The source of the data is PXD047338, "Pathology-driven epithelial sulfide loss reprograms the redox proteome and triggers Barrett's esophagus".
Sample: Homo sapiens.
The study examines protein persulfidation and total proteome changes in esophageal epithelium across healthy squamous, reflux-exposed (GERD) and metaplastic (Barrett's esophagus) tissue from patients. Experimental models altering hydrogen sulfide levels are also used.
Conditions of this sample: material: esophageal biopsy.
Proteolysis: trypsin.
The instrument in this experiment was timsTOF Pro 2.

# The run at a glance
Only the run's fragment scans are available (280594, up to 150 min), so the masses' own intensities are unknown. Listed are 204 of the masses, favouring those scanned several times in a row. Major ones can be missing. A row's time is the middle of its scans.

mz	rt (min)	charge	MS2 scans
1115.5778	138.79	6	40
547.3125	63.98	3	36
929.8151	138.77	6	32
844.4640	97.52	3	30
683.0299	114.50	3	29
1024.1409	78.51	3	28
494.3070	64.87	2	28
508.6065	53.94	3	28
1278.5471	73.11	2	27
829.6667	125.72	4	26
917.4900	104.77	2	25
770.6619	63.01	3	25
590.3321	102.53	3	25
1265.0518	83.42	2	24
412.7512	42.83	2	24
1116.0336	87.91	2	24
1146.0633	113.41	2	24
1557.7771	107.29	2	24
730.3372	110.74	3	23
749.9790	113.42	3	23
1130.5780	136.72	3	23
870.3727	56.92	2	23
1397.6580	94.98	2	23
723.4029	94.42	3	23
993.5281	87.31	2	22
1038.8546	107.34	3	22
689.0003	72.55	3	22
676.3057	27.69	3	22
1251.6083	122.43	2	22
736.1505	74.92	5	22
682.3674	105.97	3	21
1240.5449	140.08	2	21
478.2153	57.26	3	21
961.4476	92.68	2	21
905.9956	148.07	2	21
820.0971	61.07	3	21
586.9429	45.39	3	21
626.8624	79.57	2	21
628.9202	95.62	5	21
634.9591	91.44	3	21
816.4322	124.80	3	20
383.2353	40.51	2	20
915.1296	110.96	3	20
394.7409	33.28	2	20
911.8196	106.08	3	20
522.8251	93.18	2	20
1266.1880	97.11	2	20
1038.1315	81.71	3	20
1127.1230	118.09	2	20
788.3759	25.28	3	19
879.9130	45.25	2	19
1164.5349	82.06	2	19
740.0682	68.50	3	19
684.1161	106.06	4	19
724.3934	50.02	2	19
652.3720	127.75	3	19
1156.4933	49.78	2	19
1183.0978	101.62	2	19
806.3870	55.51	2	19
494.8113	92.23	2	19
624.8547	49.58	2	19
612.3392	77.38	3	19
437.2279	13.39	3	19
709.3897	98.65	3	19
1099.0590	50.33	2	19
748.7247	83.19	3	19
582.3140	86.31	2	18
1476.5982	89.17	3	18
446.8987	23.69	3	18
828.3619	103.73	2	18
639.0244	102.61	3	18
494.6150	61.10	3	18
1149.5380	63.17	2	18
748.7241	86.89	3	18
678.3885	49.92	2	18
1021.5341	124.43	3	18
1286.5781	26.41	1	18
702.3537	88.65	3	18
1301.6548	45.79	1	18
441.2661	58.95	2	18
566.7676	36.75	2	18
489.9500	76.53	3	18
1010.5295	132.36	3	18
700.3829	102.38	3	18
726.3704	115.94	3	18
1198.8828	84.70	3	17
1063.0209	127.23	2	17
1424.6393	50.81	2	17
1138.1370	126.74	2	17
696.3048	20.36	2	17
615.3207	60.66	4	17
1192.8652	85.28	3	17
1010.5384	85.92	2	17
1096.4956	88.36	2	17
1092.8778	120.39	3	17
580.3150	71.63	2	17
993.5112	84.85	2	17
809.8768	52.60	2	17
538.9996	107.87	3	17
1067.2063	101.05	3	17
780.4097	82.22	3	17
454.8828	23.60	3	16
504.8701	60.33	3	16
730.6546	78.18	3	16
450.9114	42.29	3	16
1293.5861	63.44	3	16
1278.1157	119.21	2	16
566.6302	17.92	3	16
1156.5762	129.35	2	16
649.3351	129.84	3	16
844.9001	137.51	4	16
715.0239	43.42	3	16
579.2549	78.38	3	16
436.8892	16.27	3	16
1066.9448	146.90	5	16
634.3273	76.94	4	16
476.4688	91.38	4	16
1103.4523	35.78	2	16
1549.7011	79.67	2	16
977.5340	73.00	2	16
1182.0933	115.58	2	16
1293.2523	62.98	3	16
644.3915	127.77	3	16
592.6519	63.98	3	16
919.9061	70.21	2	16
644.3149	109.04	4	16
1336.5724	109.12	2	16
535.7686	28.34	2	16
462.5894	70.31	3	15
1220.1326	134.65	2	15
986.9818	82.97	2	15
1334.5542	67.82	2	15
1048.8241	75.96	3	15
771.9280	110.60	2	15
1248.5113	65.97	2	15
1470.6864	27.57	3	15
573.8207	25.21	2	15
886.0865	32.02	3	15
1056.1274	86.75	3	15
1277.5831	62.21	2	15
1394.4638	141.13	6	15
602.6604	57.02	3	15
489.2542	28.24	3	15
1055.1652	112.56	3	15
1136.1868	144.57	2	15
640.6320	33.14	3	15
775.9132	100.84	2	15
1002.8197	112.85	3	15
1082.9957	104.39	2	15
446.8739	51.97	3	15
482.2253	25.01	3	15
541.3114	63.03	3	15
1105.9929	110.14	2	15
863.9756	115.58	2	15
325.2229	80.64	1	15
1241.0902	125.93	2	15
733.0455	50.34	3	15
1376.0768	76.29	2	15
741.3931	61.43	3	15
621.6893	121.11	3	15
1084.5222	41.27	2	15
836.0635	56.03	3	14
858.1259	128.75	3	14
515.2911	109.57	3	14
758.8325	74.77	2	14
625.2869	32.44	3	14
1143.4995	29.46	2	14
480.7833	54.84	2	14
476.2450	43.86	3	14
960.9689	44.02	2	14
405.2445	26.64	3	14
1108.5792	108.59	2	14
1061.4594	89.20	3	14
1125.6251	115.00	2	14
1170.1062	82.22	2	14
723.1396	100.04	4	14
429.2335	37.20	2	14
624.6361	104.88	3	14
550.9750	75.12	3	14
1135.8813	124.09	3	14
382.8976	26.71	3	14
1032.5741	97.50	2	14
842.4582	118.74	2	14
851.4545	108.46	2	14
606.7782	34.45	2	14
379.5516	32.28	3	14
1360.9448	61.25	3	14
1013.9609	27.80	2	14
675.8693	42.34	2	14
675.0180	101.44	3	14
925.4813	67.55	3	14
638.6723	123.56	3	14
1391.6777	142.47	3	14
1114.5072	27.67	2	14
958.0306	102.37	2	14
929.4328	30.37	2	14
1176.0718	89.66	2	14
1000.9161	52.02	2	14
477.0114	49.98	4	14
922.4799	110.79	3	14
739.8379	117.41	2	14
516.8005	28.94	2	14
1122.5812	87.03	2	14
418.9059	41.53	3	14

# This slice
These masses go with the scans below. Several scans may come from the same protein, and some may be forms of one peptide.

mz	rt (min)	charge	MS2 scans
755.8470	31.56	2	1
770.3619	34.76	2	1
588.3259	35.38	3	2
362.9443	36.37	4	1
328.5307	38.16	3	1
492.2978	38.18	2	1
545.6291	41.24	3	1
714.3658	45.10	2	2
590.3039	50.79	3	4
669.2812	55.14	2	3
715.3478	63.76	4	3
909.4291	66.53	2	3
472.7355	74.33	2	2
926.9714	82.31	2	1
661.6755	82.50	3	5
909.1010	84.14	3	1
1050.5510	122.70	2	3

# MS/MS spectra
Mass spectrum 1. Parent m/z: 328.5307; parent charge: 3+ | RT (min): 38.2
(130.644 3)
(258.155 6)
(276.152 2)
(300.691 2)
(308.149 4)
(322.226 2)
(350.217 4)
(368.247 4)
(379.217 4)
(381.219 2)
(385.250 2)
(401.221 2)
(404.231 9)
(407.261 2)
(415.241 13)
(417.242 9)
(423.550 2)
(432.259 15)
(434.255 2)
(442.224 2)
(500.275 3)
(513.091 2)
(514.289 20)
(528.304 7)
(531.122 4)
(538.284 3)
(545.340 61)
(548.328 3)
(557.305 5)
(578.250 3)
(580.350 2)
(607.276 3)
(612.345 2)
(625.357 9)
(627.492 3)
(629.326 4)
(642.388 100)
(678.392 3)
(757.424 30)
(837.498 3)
Putative peptide: LLDPIREK
Confidence: very high, 99%
Other possibilities: none
From: Tyrosine--tRNA ligase, cytoplasmic (YARS1, P54577)
Annotated peaks: 276.152: y2 | 432.259: y3 | 545.340: y4 | 642.388: y5 | 757.424: y6 | 379.217: y6^2 | 837.498: b7 | 528.304: y4-NH3 | 625.357: y5-NH3

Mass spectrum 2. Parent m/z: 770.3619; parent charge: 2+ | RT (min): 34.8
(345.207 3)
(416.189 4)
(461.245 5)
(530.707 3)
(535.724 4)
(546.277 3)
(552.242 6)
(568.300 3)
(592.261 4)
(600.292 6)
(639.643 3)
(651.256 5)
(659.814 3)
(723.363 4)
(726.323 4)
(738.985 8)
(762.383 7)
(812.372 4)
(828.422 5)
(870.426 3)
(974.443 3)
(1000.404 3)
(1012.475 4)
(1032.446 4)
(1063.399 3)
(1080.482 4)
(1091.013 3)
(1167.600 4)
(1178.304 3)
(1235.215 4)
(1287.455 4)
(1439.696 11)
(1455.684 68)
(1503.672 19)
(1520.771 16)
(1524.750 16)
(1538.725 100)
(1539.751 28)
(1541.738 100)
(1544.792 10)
Putative peptide: DQEPSLSSHVDPTK
Confidence: very low, 35%
Other possibilities: none
From: Tight junction protein 1 (TJP1, Q07157), if the peptide is right
Annotated peaks: 345.207: y3 | 870.426: y8 | 1167.600: y11 | 1080.482: b10

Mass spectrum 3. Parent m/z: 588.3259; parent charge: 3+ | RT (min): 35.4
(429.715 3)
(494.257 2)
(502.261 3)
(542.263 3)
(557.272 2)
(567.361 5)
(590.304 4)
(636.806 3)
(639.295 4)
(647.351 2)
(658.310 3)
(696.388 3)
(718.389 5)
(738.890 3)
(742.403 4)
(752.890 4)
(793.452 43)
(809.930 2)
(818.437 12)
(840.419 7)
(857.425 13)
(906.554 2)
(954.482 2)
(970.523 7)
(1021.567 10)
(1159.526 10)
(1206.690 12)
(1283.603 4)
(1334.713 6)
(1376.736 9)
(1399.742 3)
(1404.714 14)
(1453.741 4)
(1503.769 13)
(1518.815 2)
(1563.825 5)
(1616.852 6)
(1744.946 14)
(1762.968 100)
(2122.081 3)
Putative peptide: KAEVEGKDLPEHAVLK
Confidence: very high, 99%
Other possibilities: none
From: Heterogeneous nuclear ribonucleoprotein U (HNRNPU, Q00839)
Annotated peaks: 567.361: y5 | 793.452: y7 | 906.554: y8 | 1021.567: y9 | 1206.690: y11 | 1563.825: y14 | 742.403: b7 | 857.425: b8 | 970.523: b9 | 1404.714: b13 | 1503.769: b14 | 1616.852: b15 | 840.419: b8-NH3 | 590.304: b11-NH3^2 | 1762.968: prec | 647.351: int PEHAVL

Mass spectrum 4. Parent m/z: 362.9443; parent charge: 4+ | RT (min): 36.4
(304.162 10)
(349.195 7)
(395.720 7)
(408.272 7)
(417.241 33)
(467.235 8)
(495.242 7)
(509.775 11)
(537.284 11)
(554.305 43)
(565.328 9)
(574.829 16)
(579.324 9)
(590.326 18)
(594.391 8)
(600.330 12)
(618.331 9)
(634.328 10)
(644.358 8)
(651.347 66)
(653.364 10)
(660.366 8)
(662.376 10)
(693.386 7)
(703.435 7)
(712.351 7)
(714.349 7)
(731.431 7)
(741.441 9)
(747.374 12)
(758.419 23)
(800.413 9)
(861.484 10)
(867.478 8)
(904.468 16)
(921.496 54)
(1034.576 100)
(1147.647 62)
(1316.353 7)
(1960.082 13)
Putative peptide: M[Oxidation]GPLINRPHLER
Confidence: high, 90%
Other possibilities: none
From: 4-trimethylaminobutyraldehyde dehydrogenase (ALDH9A1, P49189)
Annotated peaks: 304.162: y2 | 417.241: y3 | 554.305: y4 | 651.347: y5 | 921.496: y7 | 1034.576: y8 | 1147.647: y9 | 537.284: y4-NH3 | 634.328: y5-NH3 | 395.720: y6-NH3^2 | 904.468: y7-NH3 | 565.328: y9-H2O^2

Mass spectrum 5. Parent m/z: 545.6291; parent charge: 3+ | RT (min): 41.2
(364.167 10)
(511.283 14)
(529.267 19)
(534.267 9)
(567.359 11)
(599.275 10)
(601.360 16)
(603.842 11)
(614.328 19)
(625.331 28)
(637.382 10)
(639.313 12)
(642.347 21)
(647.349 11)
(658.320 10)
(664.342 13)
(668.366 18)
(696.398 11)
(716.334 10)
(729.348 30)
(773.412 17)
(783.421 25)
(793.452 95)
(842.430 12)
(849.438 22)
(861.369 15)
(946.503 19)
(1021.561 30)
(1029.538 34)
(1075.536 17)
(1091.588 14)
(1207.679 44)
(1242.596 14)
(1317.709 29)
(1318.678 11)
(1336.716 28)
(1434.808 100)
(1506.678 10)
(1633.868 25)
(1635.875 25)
Relative to scan 3, the neutral mass is about 128.09 Da lighter. The peaks in common include scan 3's y5, y7 and y9. Moved by the same mass: that scan's b8 to 729.348 (b7 here), b9 to 842.430 (b8 here).
Putative peptide: AEVEGKDLPEHAVLK
Confidence: very high, 99%
Other possibilities: none
From: Heterogeneous nuclear ribonucleoprotein U (HNRNPU, Q00839)
Annotated peaks: 567.359: y5 | 696.398: y6 | 793.452: y7 | 1021.561: y9 | 511.283: y9^2 | 603.842: y11^2 | 668.366: y12^2 | 1434.808: y13 | 729.348: b7 | 842.430: b8 | 1317.709: y12-H2O | 1318.678: y12-NH3 | 773.412: y14-H2O^2 | 534.267: int PEHAV | 647.349: int PEHAVL

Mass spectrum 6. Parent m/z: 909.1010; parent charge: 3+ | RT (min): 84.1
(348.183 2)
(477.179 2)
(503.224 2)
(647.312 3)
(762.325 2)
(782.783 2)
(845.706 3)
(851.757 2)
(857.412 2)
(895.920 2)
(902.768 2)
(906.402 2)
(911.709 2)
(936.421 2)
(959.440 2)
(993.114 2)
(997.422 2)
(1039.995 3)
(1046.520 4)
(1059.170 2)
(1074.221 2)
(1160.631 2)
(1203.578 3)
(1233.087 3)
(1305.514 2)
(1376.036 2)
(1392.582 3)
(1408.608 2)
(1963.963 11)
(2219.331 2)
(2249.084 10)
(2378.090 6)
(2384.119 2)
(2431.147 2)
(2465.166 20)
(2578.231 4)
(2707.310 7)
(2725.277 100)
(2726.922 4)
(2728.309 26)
Putative peptide: M[Oxidation]ISEGLDPDLLERPDAPVPDGESEK
Confidence: high, 90%
Other possibilities: none
From: WASH complex subunit 3 (WASHC3, Q9Y3C0)
Annotated peaks: 1963.963: y18 | 1039.995: y19^2 | 2249.084: y21 | 2378.090: y22 | 2465.166: y23 | 1233.087: y23^2 | 2578.231: y24 | 647.312: b6 | 762.325: b7 | 2725.277: prec

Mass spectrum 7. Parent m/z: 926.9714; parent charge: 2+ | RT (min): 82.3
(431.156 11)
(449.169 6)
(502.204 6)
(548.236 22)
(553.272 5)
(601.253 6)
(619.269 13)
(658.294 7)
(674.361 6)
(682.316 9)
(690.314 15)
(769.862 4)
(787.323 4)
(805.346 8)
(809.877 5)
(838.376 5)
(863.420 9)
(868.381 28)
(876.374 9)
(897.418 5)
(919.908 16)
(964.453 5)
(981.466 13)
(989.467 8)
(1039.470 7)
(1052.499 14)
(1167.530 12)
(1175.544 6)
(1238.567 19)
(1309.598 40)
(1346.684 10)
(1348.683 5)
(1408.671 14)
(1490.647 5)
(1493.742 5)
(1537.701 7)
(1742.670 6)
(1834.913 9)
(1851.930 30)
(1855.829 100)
Putative peptide: VLM[Oxidation]FPATLTPSTSSQEK
Confidence: high, 90%
Other possibilities: none
From: Aftiphilin (AFTPH, Q6ULP2)
Annotated peaks: 863.420: y8 | 964.453: y9 | 1346.684: y13 | 1493.742: y14

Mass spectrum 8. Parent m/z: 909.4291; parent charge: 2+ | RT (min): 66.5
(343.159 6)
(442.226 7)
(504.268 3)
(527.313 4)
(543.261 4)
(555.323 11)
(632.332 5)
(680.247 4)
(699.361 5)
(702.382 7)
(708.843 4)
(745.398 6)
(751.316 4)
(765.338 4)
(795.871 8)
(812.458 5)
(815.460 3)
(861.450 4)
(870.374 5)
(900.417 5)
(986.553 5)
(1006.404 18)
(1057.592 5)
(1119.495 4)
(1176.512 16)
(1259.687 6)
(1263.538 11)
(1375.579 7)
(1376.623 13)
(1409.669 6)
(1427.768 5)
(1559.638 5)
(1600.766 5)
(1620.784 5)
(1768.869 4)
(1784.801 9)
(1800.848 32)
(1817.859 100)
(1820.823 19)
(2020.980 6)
Putative peptide: VENVLSGLGEDASNEER
Confidence: high, 90%
Other possibilities: none
From: Protein Shroom3 (SHROOM3, Q8TF72)
Annotated peaks: 1006.404: y9 | 1119.495: y10 | 1176.512: y11 | 1263.538: y12 | 1376.623: y13 | 343.159: b3 | 442.226: b4 | 555.323: b5 | 699.361: b7 | 812.458: b8 | 527.313: a5 | 900.417: prec-H2O^2

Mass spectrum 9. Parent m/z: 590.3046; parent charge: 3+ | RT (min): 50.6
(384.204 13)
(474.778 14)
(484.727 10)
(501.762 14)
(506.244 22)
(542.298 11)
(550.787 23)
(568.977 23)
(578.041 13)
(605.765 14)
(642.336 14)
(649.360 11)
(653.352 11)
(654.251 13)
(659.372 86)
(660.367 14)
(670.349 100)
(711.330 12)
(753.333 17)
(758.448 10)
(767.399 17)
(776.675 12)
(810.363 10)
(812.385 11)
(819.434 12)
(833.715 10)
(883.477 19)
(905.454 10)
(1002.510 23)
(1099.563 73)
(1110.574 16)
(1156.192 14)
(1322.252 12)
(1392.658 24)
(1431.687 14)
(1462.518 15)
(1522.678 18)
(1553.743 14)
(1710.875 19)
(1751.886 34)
Putative peptide: RVHLM[Oxidation]NPM[Oxidation]VPGLTGSK
Confidence: very low, 35%
Other possibilities: DREVGIPPEQSLETAK (very low, 5%)
From: Tyrosine--tRNA ligase, cytoplasmic (YARS1, P54577), if the peptide is right
Annotated peaks for the first candidate: 659.372: y7 | 758.448: y8 | 1002.510: y10 | 501.762: y10^2 | 653.352: b5 | 767.399: b6 | 384.204: b6^2 | 506.244: b8^2 | 1110.574: b9 | 642.336: y7-NH3 | 1099.563: y11-NH3 | 568.977: prec-CH4SO^3

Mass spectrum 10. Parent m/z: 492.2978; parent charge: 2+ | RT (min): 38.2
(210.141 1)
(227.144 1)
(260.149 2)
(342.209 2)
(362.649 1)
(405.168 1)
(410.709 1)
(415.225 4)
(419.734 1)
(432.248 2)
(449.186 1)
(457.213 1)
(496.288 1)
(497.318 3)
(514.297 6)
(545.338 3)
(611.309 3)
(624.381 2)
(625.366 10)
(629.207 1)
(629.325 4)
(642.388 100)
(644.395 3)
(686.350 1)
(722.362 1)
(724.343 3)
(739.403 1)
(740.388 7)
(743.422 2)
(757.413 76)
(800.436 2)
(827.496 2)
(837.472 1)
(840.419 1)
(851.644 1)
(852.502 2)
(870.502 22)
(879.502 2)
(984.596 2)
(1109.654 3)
The same neutral mass as scan 1, at another charge and at about the same time. Shared peaks include scan 1's y3, y4, y5 and y6.
Putative peptide: LLDPIREK
Confidence: very high, 99%
Other possibilities: none
From: Tyrosine--tRNA ligase, cytoplasmic (YARS1, P54577)
Annotated peaks: 432.248: y3 | 545.338: y4 | 642.388: y5 | 757.413: y6 | 870.502: y7 | 342.209: b3 | 837.472: b7 | 415.225: y3-NH3 | 624.381: y5-H2O | 625.366: y5-NH3 | 739.403: y6-H2O | 740.388: y6-NH3 | 852.502: y7-H2O

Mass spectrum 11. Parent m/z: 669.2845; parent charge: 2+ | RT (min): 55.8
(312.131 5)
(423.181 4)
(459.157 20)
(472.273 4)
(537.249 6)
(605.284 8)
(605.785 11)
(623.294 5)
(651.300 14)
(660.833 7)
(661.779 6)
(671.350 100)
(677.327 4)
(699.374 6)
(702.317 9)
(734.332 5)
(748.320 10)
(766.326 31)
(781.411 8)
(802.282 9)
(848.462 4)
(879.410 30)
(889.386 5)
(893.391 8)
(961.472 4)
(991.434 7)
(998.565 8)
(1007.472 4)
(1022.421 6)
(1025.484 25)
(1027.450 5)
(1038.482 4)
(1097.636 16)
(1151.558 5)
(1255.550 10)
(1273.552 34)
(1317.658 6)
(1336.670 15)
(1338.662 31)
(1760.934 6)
Putative peptide: [Gln->pyro-Glu]-QAEM[Oxidation]LDDLM[Oxidation]EK
Confidence: high, 90%
Other possibilities: none
From: Adenylate kinase 2, mitochondrial (AK2, P54819)
Annotated peaks: 651.300: y5 | 766.326: y6 | 879.410: y7 | 459.157: b4 | 802.282: b7 | 472.273: y4-CH4SO | 748.320: y6-H2O

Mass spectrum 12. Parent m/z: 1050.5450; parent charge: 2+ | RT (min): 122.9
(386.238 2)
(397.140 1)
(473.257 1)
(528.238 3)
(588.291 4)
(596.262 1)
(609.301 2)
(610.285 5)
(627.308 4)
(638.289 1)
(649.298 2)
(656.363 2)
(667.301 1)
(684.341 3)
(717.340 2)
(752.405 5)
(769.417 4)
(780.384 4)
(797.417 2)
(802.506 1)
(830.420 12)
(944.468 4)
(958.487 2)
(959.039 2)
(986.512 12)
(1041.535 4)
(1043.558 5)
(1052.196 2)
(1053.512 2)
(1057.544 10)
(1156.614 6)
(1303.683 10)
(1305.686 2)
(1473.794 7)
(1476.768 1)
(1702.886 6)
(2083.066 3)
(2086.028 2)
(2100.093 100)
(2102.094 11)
Putative peptide: LAGGNDVGIFVAGVLEDSPAAK
Confidence: very high, 99%
Other possibilities: none
From: Tight junction protein 1 (TJP1, Q07157)
Annotated peaks: 386.238: y4 | 588.291: y6 | 717.340: y7 | 830.420: y8 | 986.512: y10 | 1057.544: y11 | 1156.614: y12 | 1303.683: y13 | 1473.794: y15 | 958.487: y20^2 | 528.238: b6 | 627.308: b7 | 797.417: b9 | 944.468: b10 | 1043.558: b11 | 609.301: b7-H2O | 610.285: b7-NH3 | 667.301: b8-NH3 | 780.384: b9-NH3 | 769.417: a9 | 1041.535: prec-H2O^2 | 2100.093: prec

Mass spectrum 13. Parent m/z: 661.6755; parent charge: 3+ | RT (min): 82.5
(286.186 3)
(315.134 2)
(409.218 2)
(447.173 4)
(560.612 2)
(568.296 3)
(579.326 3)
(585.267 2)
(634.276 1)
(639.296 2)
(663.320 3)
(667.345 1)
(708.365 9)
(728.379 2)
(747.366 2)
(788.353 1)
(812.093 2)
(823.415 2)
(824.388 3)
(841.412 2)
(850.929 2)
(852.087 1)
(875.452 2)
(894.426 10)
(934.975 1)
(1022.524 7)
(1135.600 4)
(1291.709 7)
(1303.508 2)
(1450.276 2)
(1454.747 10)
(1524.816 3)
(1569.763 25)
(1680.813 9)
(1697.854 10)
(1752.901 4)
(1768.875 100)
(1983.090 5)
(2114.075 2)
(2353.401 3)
Putative peptide: TIAQDYGVLKADEGISFR
Confidence: very high, 99%
Other possibilities: none
From: Peroxiredoxin-1 (PRDX1, Q06830)
Annotated peaks: 409.218: y3 | 579.326: y5 | 708.365: y6 | 894.426: y8 | 1022.524: y9 | 1135.600: y10 | 1291.709: y12 | 1454.747: y13 | 1569.763: y14 | 1697.854: y15 | 1768.875: y16 | 1680.813: y15-NH3

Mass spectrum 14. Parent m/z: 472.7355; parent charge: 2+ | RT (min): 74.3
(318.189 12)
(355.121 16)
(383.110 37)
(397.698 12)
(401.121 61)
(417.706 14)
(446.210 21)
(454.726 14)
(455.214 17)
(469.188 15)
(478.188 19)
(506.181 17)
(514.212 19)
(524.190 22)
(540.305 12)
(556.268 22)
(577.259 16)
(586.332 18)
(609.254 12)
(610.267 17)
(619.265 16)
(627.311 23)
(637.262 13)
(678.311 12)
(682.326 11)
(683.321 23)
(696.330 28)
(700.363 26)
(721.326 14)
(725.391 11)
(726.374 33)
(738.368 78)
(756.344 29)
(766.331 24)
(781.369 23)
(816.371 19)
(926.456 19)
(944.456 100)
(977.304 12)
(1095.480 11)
Putative peptide: GLFIIDDK, carrying an aluminium ion in place of three protons (+23.958 Da) at an undetermined site
Confidence: low, 40%
Other possibilities: none
From: Peroxiredoxin-1 (PRDX1, Q06830) (or a close relative), if the peptide is right
Annotated peaks: 401.121: y3 | 514.212: y4 | 683.321: b6 | 383.110: y3-H2O | 610.267: y5-NH3 | 756.344: y6-H2O

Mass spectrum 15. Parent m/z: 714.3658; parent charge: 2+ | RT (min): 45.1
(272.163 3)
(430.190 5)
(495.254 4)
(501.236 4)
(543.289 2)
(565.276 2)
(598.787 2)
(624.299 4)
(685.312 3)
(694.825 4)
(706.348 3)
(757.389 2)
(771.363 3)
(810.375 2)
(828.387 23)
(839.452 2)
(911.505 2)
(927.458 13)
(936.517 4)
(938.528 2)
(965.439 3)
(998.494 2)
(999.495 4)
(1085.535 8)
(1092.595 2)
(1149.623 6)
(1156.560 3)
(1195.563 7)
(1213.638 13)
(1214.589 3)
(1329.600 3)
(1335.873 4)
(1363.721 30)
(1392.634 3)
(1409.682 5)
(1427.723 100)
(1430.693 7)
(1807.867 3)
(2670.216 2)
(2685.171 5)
Putative peptide: VDKSAVGFEYQGK
Confidence: very high, 99%
Other possibilities: none
From: Src substrate cortactin (CTTN, Q14247)
Annotated peaks: 495.254: y4 | 624.299: y5 | 771.363: y6 | 828.387: y7 | 927.458: y8 | 998.494: y9 | 1085.535: y10 | 1213.638: y11 | 810.375: y7-H2O | 1427.723: prec

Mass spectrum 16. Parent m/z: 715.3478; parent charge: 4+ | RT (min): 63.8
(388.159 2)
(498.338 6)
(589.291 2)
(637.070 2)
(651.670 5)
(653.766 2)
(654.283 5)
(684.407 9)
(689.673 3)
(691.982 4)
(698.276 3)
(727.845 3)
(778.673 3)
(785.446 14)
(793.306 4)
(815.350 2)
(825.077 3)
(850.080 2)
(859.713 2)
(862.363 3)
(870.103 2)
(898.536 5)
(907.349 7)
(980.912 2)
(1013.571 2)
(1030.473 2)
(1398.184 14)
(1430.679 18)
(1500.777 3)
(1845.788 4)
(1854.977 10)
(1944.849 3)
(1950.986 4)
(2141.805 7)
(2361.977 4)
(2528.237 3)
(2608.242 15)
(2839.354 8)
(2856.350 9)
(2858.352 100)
Putative peptide: SYHEEFNPPKEPM[Oxidation]KDDITGEPLIR
Confidence: high, 90%
Other possibilities: none
From: Adenylate kinase 2, mitochondrial (AK2, P54819)
Annotated peaks: 498.338: y4 | 684.407: y6 | 785.446: y7 | 898.536: y8 | 1013.571: y9 | 1500.777: y13 | 1854.977: y16 | 2608.242: y22 | 870.103: y22^3 | 388.159: b3 | 793.306: b6 | 907.349: b7 | 1845.788: b15 | 980.912: b16^2 | 654.283: b16^3 | 691.982: b17^3 | 2858.352: prec

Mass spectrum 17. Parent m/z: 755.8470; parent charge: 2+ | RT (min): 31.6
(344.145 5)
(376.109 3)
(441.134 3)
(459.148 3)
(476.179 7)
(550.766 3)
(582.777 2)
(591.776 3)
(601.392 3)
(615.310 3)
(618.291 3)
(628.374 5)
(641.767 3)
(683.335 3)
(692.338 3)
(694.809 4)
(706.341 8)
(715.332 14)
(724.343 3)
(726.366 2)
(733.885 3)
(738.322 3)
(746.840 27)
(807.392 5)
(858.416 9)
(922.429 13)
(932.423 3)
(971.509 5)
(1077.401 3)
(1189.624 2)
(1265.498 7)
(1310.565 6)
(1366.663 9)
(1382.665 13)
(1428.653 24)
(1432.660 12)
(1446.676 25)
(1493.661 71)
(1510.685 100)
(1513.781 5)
Putative peptide: QAEM[Oxidation]LDDLM[Oxidation]EKR
Confidence: high, 90%
Other possibilities: none
From: Adenylate kinase 2, mitochondrial (AK2, P54819)
Annotated peaks: 807.392: y6 | 922.429: y7 | 591.776: y9^2 | 476.179: b4 | 628.374: y5-CH4SO | 971.509: y8-CH4SO | 582.777: y9-H2O^2 | 459.148: b4-NH3 | 746.840: prec-H2O^2 | 1510.685: prec

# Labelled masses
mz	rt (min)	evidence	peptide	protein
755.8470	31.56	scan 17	QAEM[Oxidation]LDDLM[Oxidation]EKR	AK2
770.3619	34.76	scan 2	DQEPSLSSHVDPTK (only a guess)	TJP1, if the peptide is right
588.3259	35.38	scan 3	KAEVEGKDLPEHAVLK	HNRNPU
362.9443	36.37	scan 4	M[Oxidation]GPLINRPHLER	ALDH9A1
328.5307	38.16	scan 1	LLDPIREK	YARS1
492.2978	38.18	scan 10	LLDPIREK	YARS1
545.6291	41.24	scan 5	AEVEGKDLPEHAVLK	HNRNPU
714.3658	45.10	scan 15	VDKSAVGFEYQGK	CTTN
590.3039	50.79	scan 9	RVHLM[Oxidation]NPM[Oxidation]VPGLTGSK (only a guess)	YARS1, if the peptide is right
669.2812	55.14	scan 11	[Gln->pyro-Glu]-QAEM[Oxidation]LDDLM[Oxidation]EK	AK2
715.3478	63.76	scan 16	SYHEEFNPPKEPM[Oxidation]KDDITGEPLIR	AK2
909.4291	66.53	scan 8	VENVLSGLGEDASNEER	SHROOM3
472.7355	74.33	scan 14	GLFIIDDK with an aluminium ion in place of three protons (+23.958 Da); the site is not settled (only a guess)	PRDX1 (or a close relative), if the peptide is right
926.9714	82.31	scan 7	VLM[Oxidation]FPATLTPSTSSQEK	AFTPH
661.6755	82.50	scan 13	TIAQDYGVLKADEGISFR	PRDX1
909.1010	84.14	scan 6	M[Oxidation]ISEGLDPDLLERPDAPVPDGESEK	WASHC3
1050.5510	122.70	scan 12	LAGGNDVGIFVAGVLEDSPAAK	TJP1

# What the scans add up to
- Scans 3 and 5: 2 peptides of Heterogeneous nuclear ribonucleoprotein U (HNRNPU, Q00839). These scans cover residues 620-635 of its 825 residues.
- Scans 11, 16 and 17: 3 peptides of Adenylate kinase 2, mitochondrial (AK2, P54819). These scans cover residues 107-118 and 151-174 of its 239 residues.